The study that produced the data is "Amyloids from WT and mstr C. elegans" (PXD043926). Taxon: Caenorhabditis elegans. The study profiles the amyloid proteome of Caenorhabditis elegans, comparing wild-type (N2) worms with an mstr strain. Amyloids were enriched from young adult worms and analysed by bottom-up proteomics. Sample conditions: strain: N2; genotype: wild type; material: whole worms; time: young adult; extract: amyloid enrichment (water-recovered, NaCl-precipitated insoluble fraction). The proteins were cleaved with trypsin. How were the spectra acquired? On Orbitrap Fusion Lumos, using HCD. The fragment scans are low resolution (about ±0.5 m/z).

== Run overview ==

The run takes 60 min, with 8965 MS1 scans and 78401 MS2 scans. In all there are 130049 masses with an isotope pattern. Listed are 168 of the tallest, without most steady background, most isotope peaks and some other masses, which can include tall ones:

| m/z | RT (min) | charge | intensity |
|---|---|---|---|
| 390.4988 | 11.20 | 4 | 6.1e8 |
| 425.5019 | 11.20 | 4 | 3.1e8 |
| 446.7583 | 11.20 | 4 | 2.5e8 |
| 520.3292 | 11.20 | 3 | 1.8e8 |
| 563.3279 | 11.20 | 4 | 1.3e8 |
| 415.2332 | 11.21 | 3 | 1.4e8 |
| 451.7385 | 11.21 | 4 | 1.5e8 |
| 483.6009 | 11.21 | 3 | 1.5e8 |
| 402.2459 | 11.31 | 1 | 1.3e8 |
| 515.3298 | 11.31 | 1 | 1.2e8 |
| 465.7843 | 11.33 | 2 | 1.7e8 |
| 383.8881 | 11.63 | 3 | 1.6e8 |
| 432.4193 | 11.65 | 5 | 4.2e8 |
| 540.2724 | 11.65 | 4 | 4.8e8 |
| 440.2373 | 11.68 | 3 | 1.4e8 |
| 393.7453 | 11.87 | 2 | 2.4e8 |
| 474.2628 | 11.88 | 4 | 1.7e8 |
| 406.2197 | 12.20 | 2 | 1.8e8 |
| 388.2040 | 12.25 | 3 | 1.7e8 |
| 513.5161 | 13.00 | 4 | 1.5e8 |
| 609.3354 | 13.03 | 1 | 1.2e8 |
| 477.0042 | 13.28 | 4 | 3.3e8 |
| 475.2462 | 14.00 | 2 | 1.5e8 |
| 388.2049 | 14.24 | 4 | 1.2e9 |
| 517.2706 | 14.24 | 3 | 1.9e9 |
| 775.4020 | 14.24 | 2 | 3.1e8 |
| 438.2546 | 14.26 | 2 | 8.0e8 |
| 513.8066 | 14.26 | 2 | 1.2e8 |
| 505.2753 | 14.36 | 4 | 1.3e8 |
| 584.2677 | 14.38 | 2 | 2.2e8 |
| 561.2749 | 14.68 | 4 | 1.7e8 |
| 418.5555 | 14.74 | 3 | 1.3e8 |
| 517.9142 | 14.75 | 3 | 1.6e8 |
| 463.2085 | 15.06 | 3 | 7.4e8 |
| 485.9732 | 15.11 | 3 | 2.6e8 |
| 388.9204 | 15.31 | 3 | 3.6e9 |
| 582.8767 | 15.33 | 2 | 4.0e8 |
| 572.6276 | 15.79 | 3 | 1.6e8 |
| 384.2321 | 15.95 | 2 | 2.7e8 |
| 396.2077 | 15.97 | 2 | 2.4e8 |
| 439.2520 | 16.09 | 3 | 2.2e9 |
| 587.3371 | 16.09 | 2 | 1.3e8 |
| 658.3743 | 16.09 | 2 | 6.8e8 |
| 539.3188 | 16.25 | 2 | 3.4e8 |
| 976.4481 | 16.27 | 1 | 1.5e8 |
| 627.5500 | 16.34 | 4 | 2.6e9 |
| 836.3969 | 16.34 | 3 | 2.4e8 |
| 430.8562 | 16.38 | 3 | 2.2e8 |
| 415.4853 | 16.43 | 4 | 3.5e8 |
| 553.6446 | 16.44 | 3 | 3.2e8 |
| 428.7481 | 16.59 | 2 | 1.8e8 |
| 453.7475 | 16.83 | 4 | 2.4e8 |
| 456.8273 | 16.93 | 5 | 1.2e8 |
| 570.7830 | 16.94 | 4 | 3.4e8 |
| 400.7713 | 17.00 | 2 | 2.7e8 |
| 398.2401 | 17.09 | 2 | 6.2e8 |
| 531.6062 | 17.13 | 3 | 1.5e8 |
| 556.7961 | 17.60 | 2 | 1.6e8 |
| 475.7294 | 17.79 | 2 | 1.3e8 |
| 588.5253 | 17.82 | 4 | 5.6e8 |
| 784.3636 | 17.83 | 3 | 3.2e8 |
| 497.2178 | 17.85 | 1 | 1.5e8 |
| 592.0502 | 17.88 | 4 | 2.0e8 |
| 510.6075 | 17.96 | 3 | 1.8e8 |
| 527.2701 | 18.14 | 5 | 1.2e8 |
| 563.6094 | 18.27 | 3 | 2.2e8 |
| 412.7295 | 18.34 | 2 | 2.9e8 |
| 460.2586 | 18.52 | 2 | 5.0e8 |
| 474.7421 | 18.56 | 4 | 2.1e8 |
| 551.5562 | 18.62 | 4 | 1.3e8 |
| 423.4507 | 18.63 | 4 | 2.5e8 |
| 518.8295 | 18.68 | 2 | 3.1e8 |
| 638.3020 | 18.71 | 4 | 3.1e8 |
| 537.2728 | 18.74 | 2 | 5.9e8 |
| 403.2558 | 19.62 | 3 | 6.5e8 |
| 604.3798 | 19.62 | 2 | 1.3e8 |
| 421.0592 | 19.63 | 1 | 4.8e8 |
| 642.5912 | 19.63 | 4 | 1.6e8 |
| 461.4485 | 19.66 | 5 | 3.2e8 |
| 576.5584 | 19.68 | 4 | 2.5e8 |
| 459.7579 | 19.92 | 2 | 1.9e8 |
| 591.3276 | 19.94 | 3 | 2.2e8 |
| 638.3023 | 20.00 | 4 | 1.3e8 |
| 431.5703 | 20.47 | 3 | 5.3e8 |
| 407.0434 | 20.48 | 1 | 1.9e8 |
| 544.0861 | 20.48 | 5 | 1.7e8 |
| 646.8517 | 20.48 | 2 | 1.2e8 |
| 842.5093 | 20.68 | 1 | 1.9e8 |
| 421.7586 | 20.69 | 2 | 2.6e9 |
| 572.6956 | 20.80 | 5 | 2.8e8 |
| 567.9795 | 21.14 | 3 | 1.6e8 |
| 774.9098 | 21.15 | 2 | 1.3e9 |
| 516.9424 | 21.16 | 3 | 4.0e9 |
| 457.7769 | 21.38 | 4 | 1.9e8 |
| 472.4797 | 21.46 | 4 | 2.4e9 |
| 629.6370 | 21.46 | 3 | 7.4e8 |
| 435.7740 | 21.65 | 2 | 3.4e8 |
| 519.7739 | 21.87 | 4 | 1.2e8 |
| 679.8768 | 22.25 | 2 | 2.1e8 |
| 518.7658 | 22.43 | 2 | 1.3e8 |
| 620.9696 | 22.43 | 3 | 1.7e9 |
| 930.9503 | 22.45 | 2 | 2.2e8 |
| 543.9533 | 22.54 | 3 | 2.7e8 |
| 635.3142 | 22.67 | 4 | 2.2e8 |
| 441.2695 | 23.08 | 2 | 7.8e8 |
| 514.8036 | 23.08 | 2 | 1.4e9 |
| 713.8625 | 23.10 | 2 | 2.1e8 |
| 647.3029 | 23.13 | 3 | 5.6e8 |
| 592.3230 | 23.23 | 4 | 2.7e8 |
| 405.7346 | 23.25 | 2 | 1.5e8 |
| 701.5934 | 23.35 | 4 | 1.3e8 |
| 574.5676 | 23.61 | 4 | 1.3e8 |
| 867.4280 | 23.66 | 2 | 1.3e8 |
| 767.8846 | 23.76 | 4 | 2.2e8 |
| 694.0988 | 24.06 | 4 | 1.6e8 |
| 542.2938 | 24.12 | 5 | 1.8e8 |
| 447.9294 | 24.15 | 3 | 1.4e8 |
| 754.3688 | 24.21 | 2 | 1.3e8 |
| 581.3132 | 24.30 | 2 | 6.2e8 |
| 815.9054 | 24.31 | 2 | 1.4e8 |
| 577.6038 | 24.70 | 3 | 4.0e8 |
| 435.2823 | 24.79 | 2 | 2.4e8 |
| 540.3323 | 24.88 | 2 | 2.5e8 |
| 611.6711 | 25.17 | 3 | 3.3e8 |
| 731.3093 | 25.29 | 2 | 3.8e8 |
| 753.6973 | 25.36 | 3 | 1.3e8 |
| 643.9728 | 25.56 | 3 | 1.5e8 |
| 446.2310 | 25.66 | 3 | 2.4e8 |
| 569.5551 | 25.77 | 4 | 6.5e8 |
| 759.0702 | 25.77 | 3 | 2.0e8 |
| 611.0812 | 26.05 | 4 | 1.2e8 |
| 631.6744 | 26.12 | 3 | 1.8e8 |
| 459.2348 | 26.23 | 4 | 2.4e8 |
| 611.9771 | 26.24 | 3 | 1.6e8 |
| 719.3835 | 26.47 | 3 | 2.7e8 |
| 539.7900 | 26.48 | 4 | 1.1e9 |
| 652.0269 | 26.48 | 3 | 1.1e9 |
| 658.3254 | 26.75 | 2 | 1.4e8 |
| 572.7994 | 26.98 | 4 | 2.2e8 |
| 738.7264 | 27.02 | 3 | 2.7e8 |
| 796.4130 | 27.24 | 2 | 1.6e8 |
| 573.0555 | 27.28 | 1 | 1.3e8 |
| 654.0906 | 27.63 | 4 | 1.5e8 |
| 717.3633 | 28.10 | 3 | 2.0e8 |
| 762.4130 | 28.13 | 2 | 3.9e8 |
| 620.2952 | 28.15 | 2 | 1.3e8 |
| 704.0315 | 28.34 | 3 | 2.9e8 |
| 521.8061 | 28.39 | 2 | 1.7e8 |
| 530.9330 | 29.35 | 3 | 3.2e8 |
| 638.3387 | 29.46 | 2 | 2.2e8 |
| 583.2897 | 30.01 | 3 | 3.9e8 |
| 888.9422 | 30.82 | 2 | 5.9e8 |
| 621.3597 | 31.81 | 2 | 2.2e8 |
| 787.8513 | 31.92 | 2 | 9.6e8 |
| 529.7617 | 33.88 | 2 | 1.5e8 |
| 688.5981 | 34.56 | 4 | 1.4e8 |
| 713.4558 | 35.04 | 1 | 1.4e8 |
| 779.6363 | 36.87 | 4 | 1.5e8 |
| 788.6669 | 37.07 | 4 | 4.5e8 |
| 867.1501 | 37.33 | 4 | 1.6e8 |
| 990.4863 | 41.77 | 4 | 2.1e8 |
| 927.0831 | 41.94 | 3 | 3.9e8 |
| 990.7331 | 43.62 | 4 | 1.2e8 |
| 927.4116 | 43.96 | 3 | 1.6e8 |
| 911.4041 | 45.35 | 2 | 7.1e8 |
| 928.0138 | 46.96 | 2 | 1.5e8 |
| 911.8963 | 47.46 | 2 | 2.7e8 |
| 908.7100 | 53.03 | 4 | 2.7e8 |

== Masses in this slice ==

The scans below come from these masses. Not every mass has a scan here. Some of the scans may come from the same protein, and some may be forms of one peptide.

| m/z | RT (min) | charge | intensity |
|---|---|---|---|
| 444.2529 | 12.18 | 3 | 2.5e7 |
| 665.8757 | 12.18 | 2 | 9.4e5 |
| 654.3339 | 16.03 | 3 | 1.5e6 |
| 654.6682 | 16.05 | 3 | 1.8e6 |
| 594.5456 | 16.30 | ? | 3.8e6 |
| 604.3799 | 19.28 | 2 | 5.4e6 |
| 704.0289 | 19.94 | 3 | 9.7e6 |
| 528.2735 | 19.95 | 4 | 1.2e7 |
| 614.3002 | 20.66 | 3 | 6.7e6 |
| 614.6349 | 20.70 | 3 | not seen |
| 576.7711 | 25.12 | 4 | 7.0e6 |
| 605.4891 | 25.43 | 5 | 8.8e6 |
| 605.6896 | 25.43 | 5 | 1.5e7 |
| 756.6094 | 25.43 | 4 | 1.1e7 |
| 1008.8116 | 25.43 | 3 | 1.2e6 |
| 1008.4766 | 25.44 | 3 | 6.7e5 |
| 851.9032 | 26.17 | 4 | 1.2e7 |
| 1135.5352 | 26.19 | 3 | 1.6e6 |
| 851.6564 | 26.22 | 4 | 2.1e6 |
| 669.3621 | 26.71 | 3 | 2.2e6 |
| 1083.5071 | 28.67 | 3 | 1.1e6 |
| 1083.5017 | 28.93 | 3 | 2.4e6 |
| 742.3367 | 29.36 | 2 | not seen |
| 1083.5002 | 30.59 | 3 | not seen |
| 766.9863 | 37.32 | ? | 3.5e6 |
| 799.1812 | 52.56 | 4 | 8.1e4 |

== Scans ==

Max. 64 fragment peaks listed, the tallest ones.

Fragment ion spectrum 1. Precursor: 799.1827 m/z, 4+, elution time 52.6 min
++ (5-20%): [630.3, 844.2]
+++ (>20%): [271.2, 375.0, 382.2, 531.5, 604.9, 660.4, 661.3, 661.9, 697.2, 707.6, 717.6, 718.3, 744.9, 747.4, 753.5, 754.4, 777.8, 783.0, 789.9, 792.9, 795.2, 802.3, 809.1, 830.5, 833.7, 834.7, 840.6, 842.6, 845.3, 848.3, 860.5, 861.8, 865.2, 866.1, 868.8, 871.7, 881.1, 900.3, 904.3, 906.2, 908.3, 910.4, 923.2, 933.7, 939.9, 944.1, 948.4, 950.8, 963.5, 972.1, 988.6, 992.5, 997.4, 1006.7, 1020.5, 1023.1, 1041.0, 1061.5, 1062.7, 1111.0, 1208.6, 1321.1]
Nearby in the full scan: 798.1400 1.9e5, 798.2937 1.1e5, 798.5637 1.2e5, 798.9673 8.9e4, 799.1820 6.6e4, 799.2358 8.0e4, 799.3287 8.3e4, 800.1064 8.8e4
Assigned peaks:
660.4: y6+
747.4: y7+
860.5: y8+
833.7: y24+++
948.4: b8+
661.3: b11++
753.5: b13++
830.5: b15++
944.1: b17++
531.5: b9++ or y11++
604.9: b10++ or y12++
718.3: y14++ or b12++
1061.5: y11+ or b9+
1208.6: y12+ or b10+
Best hit: HGQLIFDHLFILAPGVQVFGGSLSPSEISK
P(correct): 0.99
Competing matches: n/a

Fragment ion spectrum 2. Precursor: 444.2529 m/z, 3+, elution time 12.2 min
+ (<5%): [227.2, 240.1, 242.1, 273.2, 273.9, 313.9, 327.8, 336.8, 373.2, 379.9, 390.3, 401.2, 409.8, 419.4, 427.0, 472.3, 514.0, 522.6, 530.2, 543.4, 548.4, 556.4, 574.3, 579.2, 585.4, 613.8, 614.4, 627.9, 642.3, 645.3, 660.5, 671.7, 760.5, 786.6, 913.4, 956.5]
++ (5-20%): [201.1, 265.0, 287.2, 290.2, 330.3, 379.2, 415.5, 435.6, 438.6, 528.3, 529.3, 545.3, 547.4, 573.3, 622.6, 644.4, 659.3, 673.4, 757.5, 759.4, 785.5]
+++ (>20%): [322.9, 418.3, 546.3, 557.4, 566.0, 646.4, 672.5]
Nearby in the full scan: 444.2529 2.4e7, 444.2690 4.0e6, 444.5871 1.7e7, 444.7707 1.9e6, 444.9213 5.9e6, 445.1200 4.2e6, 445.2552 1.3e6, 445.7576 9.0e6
Assigned peaks:
290.2: y2+
418.3: y3+
546.3: y4+
659.3: y5+
330.3: y5++
379.9: y6++
566.0: y9++
622.6: y10++
201.1: b2+
573.3: b5+
287.2: b5++
672.5: b6+
336.8: b6++
785.5: b7+
273.2: y2-NH3+
528.3: y4-H2O+
529.3: y4-NH3+
644.4: a6+
438.6: prec-H2O+++
419.4: y3+ M+1
530.2: y4-NH3+ M+1
547.4: y4+ M+1
574.3: b5+ M+1
660.5: y5+ M+1
673.4: b6+ M+1
786.6: b7+ M+1
Best hit: SLSREVIQKDR
P(correct): 0.99
Competing matches: n/a

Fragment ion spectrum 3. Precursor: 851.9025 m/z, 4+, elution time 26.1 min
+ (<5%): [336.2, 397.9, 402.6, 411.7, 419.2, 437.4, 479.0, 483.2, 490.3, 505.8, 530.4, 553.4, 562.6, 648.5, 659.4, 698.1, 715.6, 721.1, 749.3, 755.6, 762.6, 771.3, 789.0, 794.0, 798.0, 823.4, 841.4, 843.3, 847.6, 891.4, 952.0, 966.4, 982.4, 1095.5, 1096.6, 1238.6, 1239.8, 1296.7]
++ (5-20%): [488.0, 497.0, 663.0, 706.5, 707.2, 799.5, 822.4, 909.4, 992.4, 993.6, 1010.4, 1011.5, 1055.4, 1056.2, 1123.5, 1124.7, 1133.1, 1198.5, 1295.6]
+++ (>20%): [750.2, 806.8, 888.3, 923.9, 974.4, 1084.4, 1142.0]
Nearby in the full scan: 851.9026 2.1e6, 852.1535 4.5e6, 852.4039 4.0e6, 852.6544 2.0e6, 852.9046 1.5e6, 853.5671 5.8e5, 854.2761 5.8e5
Assigned peaks:
749.3: y6+
663.0: y11++
706.5: y12++
750.2: y13++
888.3: y15++
923.9: y16++
974.4: y17++
1084.4: y19++
1142.0: y20++
1198.5: y21++
659.4: b7+
822.4: b8+
909.4: b9+
1010.4: b10+
1123.5: b11+
1238.6: b12+
1295.6: b13+
1133.1: b22++
891.4: b9-H2O+
992.4: b10-H2O+
497.0: b10-H2O++
806.8: y14++ or b16-H2O++
823.4: b8+ M+1
993.6: b10-H2O+ M+1
1011.5: b10+ M+1
1124.7: b11+ M+1
1296.7: b13+ M+1
Best hit: SSSRGPSYSTIN(deam)GYTAYISSPSYVETESTRR
P(correct): 0.40
Competing matches: something else, probability 0.60

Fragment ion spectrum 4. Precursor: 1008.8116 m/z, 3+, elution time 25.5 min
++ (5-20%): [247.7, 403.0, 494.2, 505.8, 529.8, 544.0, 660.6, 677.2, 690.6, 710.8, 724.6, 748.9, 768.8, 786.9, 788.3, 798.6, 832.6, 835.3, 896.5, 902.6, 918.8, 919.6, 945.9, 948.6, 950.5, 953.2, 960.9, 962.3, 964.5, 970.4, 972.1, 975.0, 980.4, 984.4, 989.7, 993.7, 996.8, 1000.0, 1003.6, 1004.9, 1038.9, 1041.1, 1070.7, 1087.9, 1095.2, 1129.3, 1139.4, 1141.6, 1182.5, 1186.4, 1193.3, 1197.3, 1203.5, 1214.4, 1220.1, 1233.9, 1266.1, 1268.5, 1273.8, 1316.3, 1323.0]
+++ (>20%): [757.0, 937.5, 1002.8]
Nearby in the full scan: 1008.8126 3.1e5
Assigned peaks:
494.2: y3+
247.7: y3++
919.6: y14++
1095.2: y17++
768.8: y18+++
937.5: y22+++
835.3: b7+
948.6: b8+
1186.4: b10+
788.3: b13++
984.4: b16++
950.5: b23+++
960.9: y15-H2O++
975.0: b16-H2O++
1002.8: prec-H2O+++
Best hit: VDSYVRDIHTPYEYEVPSTYDRYR selected as M+1
P(correct): 0.90
Competing matches: n/a

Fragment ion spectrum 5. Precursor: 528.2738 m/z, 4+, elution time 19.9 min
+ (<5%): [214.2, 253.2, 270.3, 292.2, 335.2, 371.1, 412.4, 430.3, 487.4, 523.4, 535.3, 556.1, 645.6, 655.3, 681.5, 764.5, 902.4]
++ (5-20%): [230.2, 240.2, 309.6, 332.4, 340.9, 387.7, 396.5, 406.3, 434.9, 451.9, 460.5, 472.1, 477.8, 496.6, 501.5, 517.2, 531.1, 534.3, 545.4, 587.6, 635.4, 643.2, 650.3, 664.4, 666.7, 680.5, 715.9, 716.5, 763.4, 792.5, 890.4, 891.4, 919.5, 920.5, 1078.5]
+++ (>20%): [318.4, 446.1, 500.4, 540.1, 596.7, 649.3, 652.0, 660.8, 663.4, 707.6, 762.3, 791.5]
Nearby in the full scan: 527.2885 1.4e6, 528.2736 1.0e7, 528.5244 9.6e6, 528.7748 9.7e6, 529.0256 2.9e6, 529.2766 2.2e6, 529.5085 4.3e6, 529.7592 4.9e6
Assigned peaks:
335.2: y2+
406.3: y3+
534.3: y4+
649.3: y5+
762.3: y6+
890.4: y7+
446.1: y7++
496.6: y8++
1078.5: y9+
540.1: y9++
596.7: y10++
660.8: y11++
270.3: b2+
500.4: b4+
663.4: b5+
332.4: b5++
791.5: b6+
396.5: b6++
919.5: b7+
460.5: b7++
253.2: b2-NH3+
635.4: a5+
501.5: b4+ M+1
535.3: y4+ M+1
650.3: y5+ M+1
664.4: b5+ M+1
763.4: y6+ M+1
792.5: b6+ M+1
920.5: b7+ M+1
Best hit: LRTEYQQLSTKLDQAC(cam)R
P(correct): 0.99
Competing matches: n/a

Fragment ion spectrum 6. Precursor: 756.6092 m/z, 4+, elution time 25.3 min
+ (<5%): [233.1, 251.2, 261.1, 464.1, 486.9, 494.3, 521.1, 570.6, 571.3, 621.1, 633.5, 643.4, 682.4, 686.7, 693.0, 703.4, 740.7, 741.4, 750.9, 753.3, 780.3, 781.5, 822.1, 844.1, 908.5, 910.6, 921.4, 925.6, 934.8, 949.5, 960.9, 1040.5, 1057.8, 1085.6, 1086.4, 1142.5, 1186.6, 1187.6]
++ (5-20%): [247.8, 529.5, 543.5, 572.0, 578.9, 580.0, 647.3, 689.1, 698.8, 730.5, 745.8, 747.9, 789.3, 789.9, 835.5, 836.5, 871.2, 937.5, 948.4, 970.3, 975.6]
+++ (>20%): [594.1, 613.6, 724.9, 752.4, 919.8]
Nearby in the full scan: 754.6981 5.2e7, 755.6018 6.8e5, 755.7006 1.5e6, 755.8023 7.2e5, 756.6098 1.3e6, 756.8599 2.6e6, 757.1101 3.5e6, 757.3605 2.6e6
Assigned peaks:
494.3: y3+
529.5: y8++
789.3: y12++
871.2: y13++
919.8: y14++
613.6: y14+++
970.3: y15++
647.3: y15+++
937.5: y22+++
835.5: b7+
948.4: b8+
1085.6: b9+
543.5: b9++
1186.6: b10+
594.1: b10++
1040.5: y8-NH3+
703.4: b6-NH3+
975.6: y23+++ or b16-NH3++
752.4: prec-H2O++++
836.5: b7+ M+1
949.5: b8+ M+1
1187.6: b10+ M+1
Best hit: VDSYVRDIHTPYEYEVPSTYDRYR
P(correct): 0.99
Competing matches: n/a

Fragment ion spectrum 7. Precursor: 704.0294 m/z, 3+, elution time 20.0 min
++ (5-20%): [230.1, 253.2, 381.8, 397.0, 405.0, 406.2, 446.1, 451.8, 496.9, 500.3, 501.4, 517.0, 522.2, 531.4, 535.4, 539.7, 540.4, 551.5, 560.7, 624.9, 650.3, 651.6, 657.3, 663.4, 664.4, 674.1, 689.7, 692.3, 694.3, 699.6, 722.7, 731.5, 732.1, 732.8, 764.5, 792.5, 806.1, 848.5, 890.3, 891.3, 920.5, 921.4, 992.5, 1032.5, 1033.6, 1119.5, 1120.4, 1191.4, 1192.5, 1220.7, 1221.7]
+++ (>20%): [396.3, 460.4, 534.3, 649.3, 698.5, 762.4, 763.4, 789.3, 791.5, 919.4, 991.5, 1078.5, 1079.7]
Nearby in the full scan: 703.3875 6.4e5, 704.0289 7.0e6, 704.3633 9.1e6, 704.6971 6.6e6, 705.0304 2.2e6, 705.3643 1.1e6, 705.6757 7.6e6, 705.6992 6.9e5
Same neutral mass as scan 5, at another charge and at about the same time. Shared peaks include that scan's b7+, b7++, y4+, y5+, y6+, y7+, y9+ and y9++.
Assigned peaks:
534.3: y4+
649.3: y5+
762.4: y6+
381.8: y6++
890.3: y7+
991.5: y8+
1078.5: y9+
539.7: y9++
1191.4: y10+
806.1: y13++
500.3: b4+
663.4: b5+
791.5: b6+
396.3: b6++
919.4: b7+
460.4: b7++
1032.5: b8+
517.0: b8++
1119.5: b9+
560.7: b9++
1220.7: b10+
731.5: b12++
789.3: b13++
253.2: b2-NH3+
535.4: y4+ M+1
650.3: y5+ M+1
763.4: y6+ M+1
792.5: b6+ M+1
920.5: b7+ M+1
992.5: y8+ M+1
1079.7: y9+ M+1
1192.5: y10+ M+1
1221.7: b10+ M+1
Best hit: LRTEYQQLSTKLDQAC(cam)R
P(correct): 0.99
Competing matches: n/a

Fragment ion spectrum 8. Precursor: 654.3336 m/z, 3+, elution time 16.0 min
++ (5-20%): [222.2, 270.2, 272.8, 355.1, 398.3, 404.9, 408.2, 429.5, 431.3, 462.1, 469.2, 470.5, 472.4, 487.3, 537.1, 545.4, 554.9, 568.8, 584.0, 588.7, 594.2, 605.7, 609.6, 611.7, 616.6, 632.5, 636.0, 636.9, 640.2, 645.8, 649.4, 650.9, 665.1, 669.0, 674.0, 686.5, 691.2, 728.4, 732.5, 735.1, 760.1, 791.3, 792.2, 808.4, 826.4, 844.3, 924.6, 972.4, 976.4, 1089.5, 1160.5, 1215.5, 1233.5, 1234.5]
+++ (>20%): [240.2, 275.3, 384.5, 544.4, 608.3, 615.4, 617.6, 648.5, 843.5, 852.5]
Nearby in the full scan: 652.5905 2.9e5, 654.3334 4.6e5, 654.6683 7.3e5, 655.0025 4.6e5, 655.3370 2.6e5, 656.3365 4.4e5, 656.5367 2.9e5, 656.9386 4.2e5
Assigned peaks:
275.3: y2+
544.4: y5+
272.8: y5++
615.4: y6+
728.4: y7+
843.5: y8+
972.4: y9+
852.5: y15++
611.7: y16+++
355.1: b3+
826.4: b7+
1233.5: b10+
617.6: b10++
674.0: b11++
429.5: y4-H2O+
240.2: b2-H2O+
808.4: b7-H2O+
1215.5: b10-H2O+
608.3: b10-H2O++
665.1: b11-H2O++
648.5: prec-H2O+++
545.4: y5+ M+1
616.6: y6+ M+1
Best hit: EKPKEDVYEDLAPGDKK
P(correct): 0.99
Competing matches: n/a

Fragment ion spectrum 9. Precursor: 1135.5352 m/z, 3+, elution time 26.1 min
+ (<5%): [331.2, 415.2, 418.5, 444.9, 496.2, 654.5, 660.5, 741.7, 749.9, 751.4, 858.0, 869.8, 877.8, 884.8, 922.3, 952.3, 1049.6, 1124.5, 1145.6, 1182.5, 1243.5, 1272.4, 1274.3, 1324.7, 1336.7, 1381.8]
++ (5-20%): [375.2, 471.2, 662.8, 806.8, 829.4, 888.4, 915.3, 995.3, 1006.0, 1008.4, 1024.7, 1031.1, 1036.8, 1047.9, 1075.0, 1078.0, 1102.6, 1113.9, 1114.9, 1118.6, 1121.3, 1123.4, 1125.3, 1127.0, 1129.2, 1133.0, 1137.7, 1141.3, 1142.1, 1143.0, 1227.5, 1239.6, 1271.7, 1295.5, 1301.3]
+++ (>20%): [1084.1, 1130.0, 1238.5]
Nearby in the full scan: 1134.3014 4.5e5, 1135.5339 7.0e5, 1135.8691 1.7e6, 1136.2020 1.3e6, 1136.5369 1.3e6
Assigned peaks:
331.2: y2+
375.2: y6++
1227.5: y10+
1324.7: y11+
1084.1: y19++
1238.5: b12+
1295.5: b13+
415.2: y3-NH3+
1075.0: y19-H2O++
806.8: b16-H2O++ or y14++
1130.0: prec-H2O+++
1239.6: b12+ M+1
Best hit: SSSRGPSYSTIN(deam)GYTAYISSPSYVETESTRR
P(correct): 0.80
Competing matches: something else, probability 0.20

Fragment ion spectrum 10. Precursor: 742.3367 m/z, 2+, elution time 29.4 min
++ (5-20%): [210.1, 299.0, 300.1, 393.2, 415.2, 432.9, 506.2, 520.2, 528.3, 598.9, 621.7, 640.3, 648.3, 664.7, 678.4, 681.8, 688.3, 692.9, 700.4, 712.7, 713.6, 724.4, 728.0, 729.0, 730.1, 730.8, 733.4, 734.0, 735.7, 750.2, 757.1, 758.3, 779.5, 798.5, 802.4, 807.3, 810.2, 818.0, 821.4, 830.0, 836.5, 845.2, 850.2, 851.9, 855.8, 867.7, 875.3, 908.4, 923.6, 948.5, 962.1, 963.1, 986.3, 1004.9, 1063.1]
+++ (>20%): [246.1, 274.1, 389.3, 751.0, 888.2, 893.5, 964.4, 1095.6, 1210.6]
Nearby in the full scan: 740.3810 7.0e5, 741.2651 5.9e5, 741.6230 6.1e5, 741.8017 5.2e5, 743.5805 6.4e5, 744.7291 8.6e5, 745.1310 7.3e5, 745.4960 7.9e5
Assigned peaks:
393.2: y3+
506.2: y4+
678.4: y6+
779.5: y7+
836.5: y8+
893.5: y9+
964.4: y10+
1095.6: y11+
1210.6: y12+
274.1: b2+
389.3: b3+
520.2: b4+
648.3: b6+
845.2: b9-H2O+
246.1: a2+
733.4: prec-H2O++
Best hit: C(cam)LDMAGGTGDIAFR
P(correct): 0.99
Competing matches: n/a

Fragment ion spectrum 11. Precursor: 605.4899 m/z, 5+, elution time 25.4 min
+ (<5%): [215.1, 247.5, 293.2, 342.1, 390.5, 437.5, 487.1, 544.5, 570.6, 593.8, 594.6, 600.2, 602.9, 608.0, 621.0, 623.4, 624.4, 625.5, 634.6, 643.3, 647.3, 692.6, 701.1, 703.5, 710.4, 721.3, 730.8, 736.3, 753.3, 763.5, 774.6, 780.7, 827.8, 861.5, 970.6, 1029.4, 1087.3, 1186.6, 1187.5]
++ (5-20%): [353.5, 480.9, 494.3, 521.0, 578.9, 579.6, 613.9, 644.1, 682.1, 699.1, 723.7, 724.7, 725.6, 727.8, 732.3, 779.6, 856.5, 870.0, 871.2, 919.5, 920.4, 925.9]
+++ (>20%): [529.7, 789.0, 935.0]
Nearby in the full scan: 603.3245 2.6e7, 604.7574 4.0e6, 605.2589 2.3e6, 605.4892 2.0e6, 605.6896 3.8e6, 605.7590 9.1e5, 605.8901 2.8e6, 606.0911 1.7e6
The same neutral mass as scan 6, at another charge and at about the same time. The peaks in common include that scan's b10+, y3+, y8++ and y14++.
Assigned peaks:
494.3: y3+
480.9: y7++
529.7: y8++
919.5: y14++
215.1: b2+
1186.6: b10+
870.0: b14++
920.4: a8+
925.9: b15-NH3++ or b15-H2O++
1187.5: b10+ M+1
Best hit: VDSYVRDIHTPYEYEVPSTYDRYR
P(correct): 0.99
Competing matches: n/a

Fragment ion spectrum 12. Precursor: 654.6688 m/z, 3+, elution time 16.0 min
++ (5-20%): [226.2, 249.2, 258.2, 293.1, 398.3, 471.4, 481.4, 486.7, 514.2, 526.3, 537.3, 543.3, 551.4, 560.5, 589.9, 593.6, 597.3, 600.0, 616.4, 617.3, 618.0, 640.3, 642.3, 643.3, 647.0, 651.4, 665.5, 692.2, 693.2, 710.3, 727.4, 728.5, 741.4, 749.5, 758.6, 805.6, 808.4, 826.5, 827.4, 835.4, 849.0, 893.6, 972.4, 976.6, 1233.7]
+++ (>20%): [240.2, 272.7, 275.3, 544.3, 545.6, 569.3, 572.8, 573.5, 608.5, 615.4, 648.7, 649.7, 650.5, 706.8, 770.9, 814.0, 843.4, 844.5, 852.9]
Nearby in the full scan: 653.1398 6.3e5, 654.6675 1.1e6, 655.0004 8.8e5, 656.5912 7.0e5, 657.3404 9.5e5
Assigned peaks:
275.3: y2+
544.3: y5+
272.7: y5++
615.4: y6+
728.5: y7+
843.4: y8+
618.0: y11++
852.9: y15++
258.2: b2+
727.4: b6+
826.5: b7+
1233.7: b10+
597.3: y6-H2O+
240.2: b2-H2O+
808.4: b7-H2O+
608.5: b10-H2O++
972.4: y9+ or b8-NH3+
648.7: prec-H2O+++
844.5: y8+ M+1
Best hit: EKPKEDVYEDLAPGDKK selected as M+1
P(correct): 0.99
Competing matches: n/a

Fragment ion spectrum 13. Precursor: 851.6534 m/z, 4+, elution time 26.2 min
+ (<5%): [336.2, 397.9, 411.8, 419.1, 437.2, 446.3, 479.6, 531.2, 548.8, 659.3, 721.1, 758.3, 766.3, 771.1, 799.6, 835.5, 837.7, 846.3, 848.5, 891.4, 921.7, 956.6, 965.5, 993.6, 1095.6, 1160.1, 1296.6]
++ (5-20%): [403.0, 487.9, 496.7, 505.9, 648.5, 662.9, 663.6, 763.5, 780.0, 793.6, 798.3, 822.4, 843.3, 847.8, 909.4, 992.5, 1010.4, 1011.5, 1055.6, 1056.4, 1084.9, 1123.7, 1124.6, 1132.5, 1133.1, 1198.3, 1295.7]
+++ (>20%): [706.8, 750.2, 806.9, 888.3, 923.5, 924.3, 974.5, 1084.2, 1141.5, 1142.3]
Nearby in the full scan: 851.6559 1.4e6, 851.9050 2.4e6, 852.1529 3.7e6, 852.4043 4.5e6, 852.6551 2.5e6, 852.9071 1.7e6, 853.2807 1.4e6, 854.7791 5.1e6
Assigned peaks:
648.5: y5+
662.9: y11++
706.8: y12++
750.2: y13++
888.3: y15++
923.5: y16++
974.5: y17++
1055.6: y18++
1084.2: y19++
1141.5: y20++
659.3: b7+
822.4: b8+
411.8: b8++
909.4: b9+
1010.4: b10+
505.9: b10++
780.0: b15++
891.4: b9-H2O+
992.5: b10-H2O+
993.6: b10-H2O+ M+1
1011.5: b10+ M+1
Best hit: SSSRGPSYSTINGYTAYISSPSYVETESTRR
P(correct): 0.99
Competing matches: n/a

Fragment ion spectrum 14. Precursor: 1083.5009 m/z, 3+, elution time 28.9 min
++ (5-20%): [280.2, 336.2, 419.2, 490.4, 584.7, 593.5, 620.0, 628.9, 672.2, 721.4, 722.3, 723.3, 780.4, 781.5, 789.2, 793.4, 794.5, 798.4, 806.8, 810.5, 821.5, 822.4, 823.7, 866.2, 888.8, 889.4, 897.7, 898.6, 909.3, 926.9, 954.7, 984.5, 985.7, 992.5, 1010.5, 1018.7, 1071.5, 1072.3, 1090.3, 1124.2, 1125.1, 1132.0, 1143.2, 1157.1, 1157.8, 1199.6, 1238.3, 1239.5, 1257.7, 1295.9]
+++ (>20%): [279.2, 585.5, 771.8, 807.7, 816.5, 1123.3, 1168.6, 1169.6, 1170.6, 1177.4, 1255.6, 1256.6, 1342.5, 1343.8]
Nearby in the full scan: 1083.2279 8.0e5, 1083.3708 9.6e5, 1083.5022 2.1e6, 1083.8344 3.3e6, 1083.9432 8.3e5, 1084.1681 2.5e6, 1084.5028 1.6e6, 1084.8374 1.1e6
Compared with scan 13, this peptide measures about 155.10 Da lighter. Recurring here: that scan's b8+, b9+, b10+ and b15++.
Assigned peaks:
593.5: y5+
722.3: y6+
821.5: y7+
984.5: y8+
1071.5: y9+
1168.6: y10+
584.7: y10++
1255.6: y11+
1342.5: y12+
822.4: b8+
909.3: b9+
1010.5: b10+
620.0: b12++
780.4: b15++
897.7: b17++
992.5: b10-H2O+
723.3: y6+ M+1
1072.3: y9+ M+1
Best hit: SSSRGPSYSTIN(deam)GYTAYISSPSYVETESTR
P(correct): 0.95
Competing matches: n/a

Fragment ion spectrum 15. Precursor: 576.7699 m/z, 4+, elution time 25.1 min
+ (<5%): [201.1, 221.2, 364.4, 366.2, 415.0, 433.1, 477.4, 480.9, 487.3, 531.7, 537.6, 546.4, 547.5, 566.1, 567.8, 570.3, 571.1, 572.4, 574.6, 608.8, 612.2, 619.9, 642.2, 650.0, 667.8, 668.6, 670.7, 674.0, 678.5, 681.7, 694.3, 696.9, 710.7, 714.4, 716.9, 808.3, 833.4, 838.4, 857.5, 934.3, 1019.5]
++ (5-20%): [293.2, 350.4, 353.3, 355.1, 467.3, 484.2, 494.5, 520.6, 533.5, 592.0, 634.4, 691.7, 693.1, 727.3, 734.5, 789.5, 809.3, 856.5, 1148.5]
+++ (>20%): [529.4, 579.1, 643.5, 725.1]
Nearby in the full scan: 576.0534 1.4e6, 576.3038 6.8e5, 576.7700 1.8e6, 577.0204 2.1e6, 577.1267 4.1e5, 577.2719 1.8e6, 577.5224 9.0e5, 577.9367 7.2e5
Compared with scan 6, the neutral mass is about 719.36 Da lighter. The peaks in common include scan 6's y3+, y8++ and y12++. Moved by the same mass: scan 6's b9+ to 366.2 (b3+ here), b10+ to 467.3 (b4+ here).
Assigned peaks:
494.5: y3+
529.4: y8++
579.1: y9++
643.5: y10++
725.1: y11++
789.5: y12++
366.2: b3+
467.3: b4+
727.3: b6+
1019.5: b8+
1148.5: b9+
546.4: b5-H2O+
201.1: a2+
520.6: y12-H2O+++ or y8-H2O++
856.5: b7+ or y6-NH3+
Best hit: DIHTPYEYEVPSTYDRYR
P(correct): 0.99
Competing matches: n/a

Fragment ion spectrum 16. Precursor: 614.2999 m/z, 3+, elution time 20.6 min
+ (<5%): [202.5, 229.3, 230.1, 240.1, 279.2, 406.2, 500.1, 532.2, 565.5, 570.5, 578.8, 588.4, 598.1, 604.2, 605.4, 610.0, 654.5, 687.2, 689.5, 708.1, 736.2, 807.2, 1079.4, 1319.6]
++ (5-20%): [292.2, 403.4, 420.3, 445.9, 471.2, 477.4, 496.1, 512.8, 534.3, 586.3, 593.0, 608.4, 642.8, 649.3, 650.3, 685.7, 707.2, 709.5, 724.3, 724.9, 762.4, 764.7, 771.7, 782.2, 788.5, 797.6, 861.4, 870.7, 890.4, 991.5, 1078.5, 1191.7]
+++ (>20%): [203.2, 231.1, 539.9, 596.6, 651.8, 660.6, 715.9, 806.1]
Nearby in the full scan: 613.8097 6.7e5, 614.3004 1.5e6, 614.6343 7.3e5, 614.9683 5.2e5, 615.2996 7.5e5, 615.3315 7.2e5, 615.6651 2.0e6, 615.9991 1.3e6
Compared with scan 5, the neutral mass is about 269.19 Da lighter. Shared peaks include scan 5's y4+, y5+, y6+, y7+, y7++, y9+, y9++ and y11++. Shifted by that mass: that scan's b4+ to 231.1 (b2+ here), b7+ to 650.3 (b5+ here).
Assigned peaks:
406.2: y3+
534.3: y4+
649.3: y5+
762.4: y6+
890.4: y7+
445.9: y7++
991.5: y8+
1078.5: y9+
539.9: y9++
1191.7: y10+
1319.6: y11+
660.6: y11++
724.3: y12++
806.1: y13++
870.7: y14++
231.1: b2+
650.3: b5+
654.5: b11++
861.4: y14-H2O++
709.5: b12-H2O++
203.2: a2+
596.6: y10++ or b10++
651.8: y11-H2O++ or y11-NH3++
608.4: prec-H2O+++
1079.4: y9+ M+1
Best hit: TEYQQLSTKLDQAC(cam)R
P(correct): 0.99
Competing matches: n/a

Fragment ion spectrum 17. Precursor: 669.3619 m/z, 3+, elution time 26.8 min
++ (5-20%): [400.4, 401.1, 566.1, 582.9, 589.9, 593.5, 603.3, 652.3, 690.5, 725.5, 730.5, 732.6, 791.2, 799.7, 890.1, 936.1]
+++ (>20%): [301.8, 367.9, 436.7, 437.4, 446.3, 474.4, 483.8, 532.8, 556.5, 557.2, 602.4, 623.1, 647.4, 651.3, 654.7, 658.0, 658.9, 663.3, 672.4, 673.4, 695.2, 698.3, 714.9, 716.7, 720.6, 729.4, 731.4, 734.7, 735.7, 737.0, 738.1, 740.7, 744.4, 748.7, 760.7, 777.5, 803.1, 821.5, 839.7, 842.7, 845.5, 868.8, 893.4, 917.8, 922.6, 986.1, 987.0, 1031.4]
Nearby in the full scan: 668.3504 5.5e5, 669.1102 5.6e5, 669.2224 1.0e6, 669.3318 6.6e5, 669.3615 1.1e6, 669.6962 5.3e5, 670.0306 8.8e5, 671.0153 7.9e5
Assigned peaks:
602.4: y5+
301.8: y5++
673.4: y6+
744.4: y7+
845.5: y8+
1031.4: y10+
672.4: y13++
777.5: b7+
603.3: y5+ M+1
Best hit: ILSLHVNPTGETAAPPNFK
P(correct): 0.99
Competing matches: n/a

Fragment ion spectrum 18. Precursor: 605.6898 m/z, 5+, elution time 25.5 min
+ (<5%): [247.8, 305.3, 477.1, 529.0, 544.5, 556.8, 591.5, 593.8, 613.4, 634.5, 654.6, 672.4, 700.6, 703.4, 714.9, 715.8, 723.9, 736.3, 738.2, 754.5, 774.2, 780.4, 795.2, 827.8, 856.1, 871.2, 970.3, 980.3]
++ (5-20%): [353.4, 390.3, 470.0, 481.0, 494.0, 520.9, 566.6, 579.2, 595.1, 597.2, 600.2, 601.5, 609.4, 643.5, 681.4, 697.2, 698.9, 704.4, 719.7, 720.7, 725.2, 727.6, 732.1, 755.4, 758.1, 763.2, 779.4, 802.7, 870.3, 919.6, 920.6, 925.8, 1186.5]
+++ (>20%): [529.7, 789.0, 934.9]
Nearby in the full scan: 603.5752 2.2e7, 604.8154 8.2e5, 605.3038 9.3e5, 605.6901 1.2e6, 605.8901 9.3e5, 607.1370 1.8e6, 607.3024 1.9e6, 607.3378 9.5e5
Assigned peaks:
609.4: y4+
481.0: y7++
529.7: y8++
579.2: y9++
643.5: y10++
725.2: y11++
919.6: y14++
1186.5: b10+
723.9: b12++
870.3: b14++
934.9: b15++
754.5: y5-H2O+
703.4: b6-NH3+
Best hit: VDSYVRDIHTPYEYEVPSTYDRYR selected as M+1
P(correct): 0.99
Competing matches: n/a

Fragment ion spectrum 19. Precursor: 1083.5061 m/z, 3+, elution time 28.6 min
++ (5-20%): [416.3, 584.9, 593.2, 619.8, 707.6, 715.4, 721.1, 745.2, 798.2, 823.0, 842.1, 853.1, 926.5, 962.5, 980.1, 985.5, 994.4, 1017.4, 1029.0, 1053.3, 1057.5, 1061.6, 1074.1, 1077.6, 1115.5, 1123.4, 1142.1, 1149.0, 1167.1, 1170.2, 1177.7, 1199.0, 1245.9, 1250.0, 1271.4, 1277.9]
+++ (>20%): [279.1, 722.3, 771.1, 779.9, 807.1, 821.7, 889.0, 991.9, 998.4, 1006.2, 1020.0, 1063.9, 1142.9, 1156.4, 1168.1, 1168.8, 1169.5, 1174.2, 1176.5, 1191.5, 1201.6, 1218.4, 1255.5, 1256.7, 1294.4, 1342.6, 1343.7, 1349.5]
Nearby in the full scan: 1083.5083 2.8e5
Assigned peaks:
593.2: y5+
722.3: y6+
1168.8: y10+
584.9: y10++
1255.5: y11+
1342.6: y12+
1006.2: y18++
1170.2: y21++
1123.4: b11+
1294.4: b13+
779.9: b15++
771.1: b15-H2O++
1256.7: y11+ M+1
Best hit: SSSRGPSYSTINGYTAYISSPSYVETESTR selected as M+1
P(correct): 0.90
Competing matches: n/a

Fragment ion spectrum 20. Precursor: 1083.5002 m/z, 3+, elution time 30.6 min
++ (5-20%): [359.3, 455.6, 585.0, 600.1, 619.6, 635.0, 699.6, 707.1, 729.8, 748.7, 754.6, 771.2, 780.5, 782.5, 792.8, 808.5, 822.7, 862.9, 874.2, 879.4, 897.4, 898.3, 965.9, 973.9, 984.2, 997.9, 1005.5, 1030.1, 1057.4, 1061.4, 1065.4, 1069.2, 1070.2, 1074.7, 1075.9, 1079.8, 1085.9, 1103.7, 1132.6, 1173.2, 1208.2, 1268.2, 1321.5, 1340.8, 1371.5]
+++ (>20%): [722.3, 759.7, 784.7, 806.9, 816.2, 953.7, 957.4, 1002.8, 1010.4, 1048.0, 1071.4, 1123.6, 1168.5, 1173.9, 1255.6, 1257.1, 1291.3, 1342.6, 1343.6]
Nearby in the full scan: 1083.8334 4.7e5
Same precursor as scan 14, but 2 min later. The peaks in common include scan 14's b10+, b15++, b17++, y6+, y9+, y10+, y11+ and y12+.
Assigned peaks:
722.3: y6+
1071.4: y9+
1168.5: y10+
1255.6: y11+
1342.6: y12+
1010.4: b10+
1123.6: b11+
729.8: b14++
780.5: b15++
816.2: b16++
897.4: b17++
953.7: b18++
806.9: b16-H2O++
1343.6: y12+ M+1
Best hit: SSSRGPSYSTIN(deam)GYTAYISSPSYVETESTR
P(correct): 0.90
Competing matches: n/a

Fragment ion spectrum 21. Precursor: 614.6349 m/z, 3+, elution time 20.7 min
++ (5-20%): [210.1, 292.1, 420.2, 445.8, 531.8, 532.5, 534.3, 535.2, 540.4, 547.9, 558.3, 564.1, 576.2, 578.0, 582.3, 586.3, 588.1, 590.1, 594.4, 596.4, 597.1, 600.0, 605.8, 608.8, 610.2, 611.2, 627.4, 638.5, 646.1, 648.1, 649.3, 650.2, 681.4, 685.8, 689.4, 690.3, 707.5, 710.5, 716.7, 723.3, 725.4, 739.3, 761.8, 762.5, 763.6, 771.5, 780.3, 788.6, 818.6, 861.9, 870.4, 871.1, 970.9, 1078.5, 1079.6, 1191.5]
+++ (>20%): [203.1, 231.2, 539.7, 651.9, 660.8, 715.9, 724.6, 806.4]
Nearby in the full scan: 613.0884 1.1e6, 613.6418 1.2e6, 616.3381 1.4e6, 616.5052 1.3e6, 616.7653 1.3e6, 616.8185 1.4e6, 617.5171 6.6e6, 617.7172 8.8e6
Assigned peaks:
534.3: y4+
649.3: y5+
762.5: y6+
445.8: y7++
1078.5: y9+
539.7: y9++
596.4: y10++
660.8: y11++
724.6: y12++
806.4: y13++
870.4: y14++
231.2: b2+
597.1: b10++
203.1: a2+
588.1: b10-H2O++ or y10-NH3++
535.2: y4+ M+1
Best hit: TEYQQLSTKLDQAC(cam)R selected as M+1
P(correct): 0.99
Competing matches: n/a

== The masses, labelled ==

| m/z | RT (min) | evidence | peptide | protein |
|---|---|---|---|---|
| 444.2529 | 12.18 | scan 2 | SLSREVIQKDR | Aggrecan core protein (H2KZS2) |
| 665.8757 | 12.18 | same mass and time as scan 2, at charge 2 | SLSREVIQKDR | Aggrecan core protein (H2KZS2) |
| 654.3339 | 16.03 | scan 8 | EKPKEDVYEDLAPGDKK | C17F3.1 |
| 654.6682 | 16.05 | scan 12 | EKPKEDVYEDLAPGDKK selected as M+1 | C17F3.1 |
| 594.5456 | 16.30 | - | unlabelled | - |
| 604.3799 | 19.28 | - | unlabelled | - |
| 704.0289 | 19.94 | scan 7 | LRTEYQQLSTKLDQAC(cam)R | Aggrecan core protein (H2KZS2) |
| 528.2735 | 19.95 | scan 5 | LRTEYQQLSTKLDQAC(cam)R | Aggrecan core protein (H2KZS2) |
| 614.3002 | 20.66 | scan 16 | TEYQQLSTKLDQAC(cam)R | Aggrecan core protein (H2KZS2) |
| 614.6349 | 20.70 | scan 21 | TEYQQLSTKLDQAC(cam)R selected as M+1 | Aggrecan core protein (H2KZS2) |
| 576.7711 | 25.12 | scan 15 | DIHTPYEYEVPSTYDRYR | Aggrecan core protein (H2KZS2) |
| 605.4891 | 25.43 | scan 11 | VDSYVRDIHTPYEYEVPSTYDRYR | Aggrecan core protein (H2KZS2) |
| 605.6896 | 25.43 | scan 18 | VDSYVRDIHTPYEYEVPSTYDRYR selected as M+1 | Aggrecan core protein (H2KZS2) |
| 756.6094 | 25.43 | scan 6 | VDSYVRDIHTPYEYEVPSTYDRYR | Aggrecan core protein (H2KZS2) |
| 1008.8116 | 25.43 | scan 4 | VDSYVRDIHTPYEYEVPSTYDRYR selected as M+1 | Aggrecan core protein (H2KZS2) |
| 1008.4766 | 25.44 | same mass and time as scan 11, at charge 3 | VDSYVRDIHTPYEYEVPSTYDRYR | Aggrecan core protein (H2KZS2) |
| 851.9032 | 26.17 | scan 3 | SSSRGPSYSTIN(deam)GYTAYISSPSYVETESTRR (only a guess) | Aggrecan core protein (H2KZS2), if the peptide is right |
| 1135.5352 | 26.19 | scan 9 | SSSRGPSYSTIN(deam)GYTAYISSPSYVETESTRR (uncertain) | Aggrecan core protein (H2KZS2), if the peptide is right |
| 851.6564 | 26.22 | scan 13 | SSSRGPSYSTINGYTAYISSPSYVETESTRR | Aggrecan core protein (H2KZS2) |
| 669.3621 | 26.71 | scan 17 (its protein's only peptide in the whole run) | ILSLHVNPTGETAAPPNFK | col-184 (rests on one peptide) |
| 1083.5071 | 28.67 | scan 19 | SSSRGPSYSTINGYTAYISSPSYVETESTR selected as M+1 | Aggrecan core protein (H2KZS2) |
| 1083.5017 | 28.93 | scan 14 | SSSRGPSYSTIN(deam)GYTAYISSPSYVETESTR | Aggrecan core protein (H2KZS2) |
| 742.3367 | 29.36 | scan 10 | C(cam)LDMAGGTGDIAFR | coq-5 |
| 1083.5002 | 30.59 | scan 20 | SSSRGPSYSTIN(deam)GYTAYISSPSYVETESTR | Aggrecan core protein (H2KZS2) |
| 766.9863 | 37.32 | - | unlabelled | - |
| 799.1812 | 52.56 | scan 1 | HGQLIFDHLFILAPGVQVFGGSLSPSEISK | ostb-1 |

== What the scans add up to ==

- Scans 2, 4, 5, 6, 7, 11, 13, 14, 15, 16, 18, 19, 20 and 21: 7 peptides of Aggrecan core protein (CELE_T23E7.2, H2KZS2). These scans cover residues 800-854 and 881-908 of its 988 residues. Scans 3 and 9 may belong here too.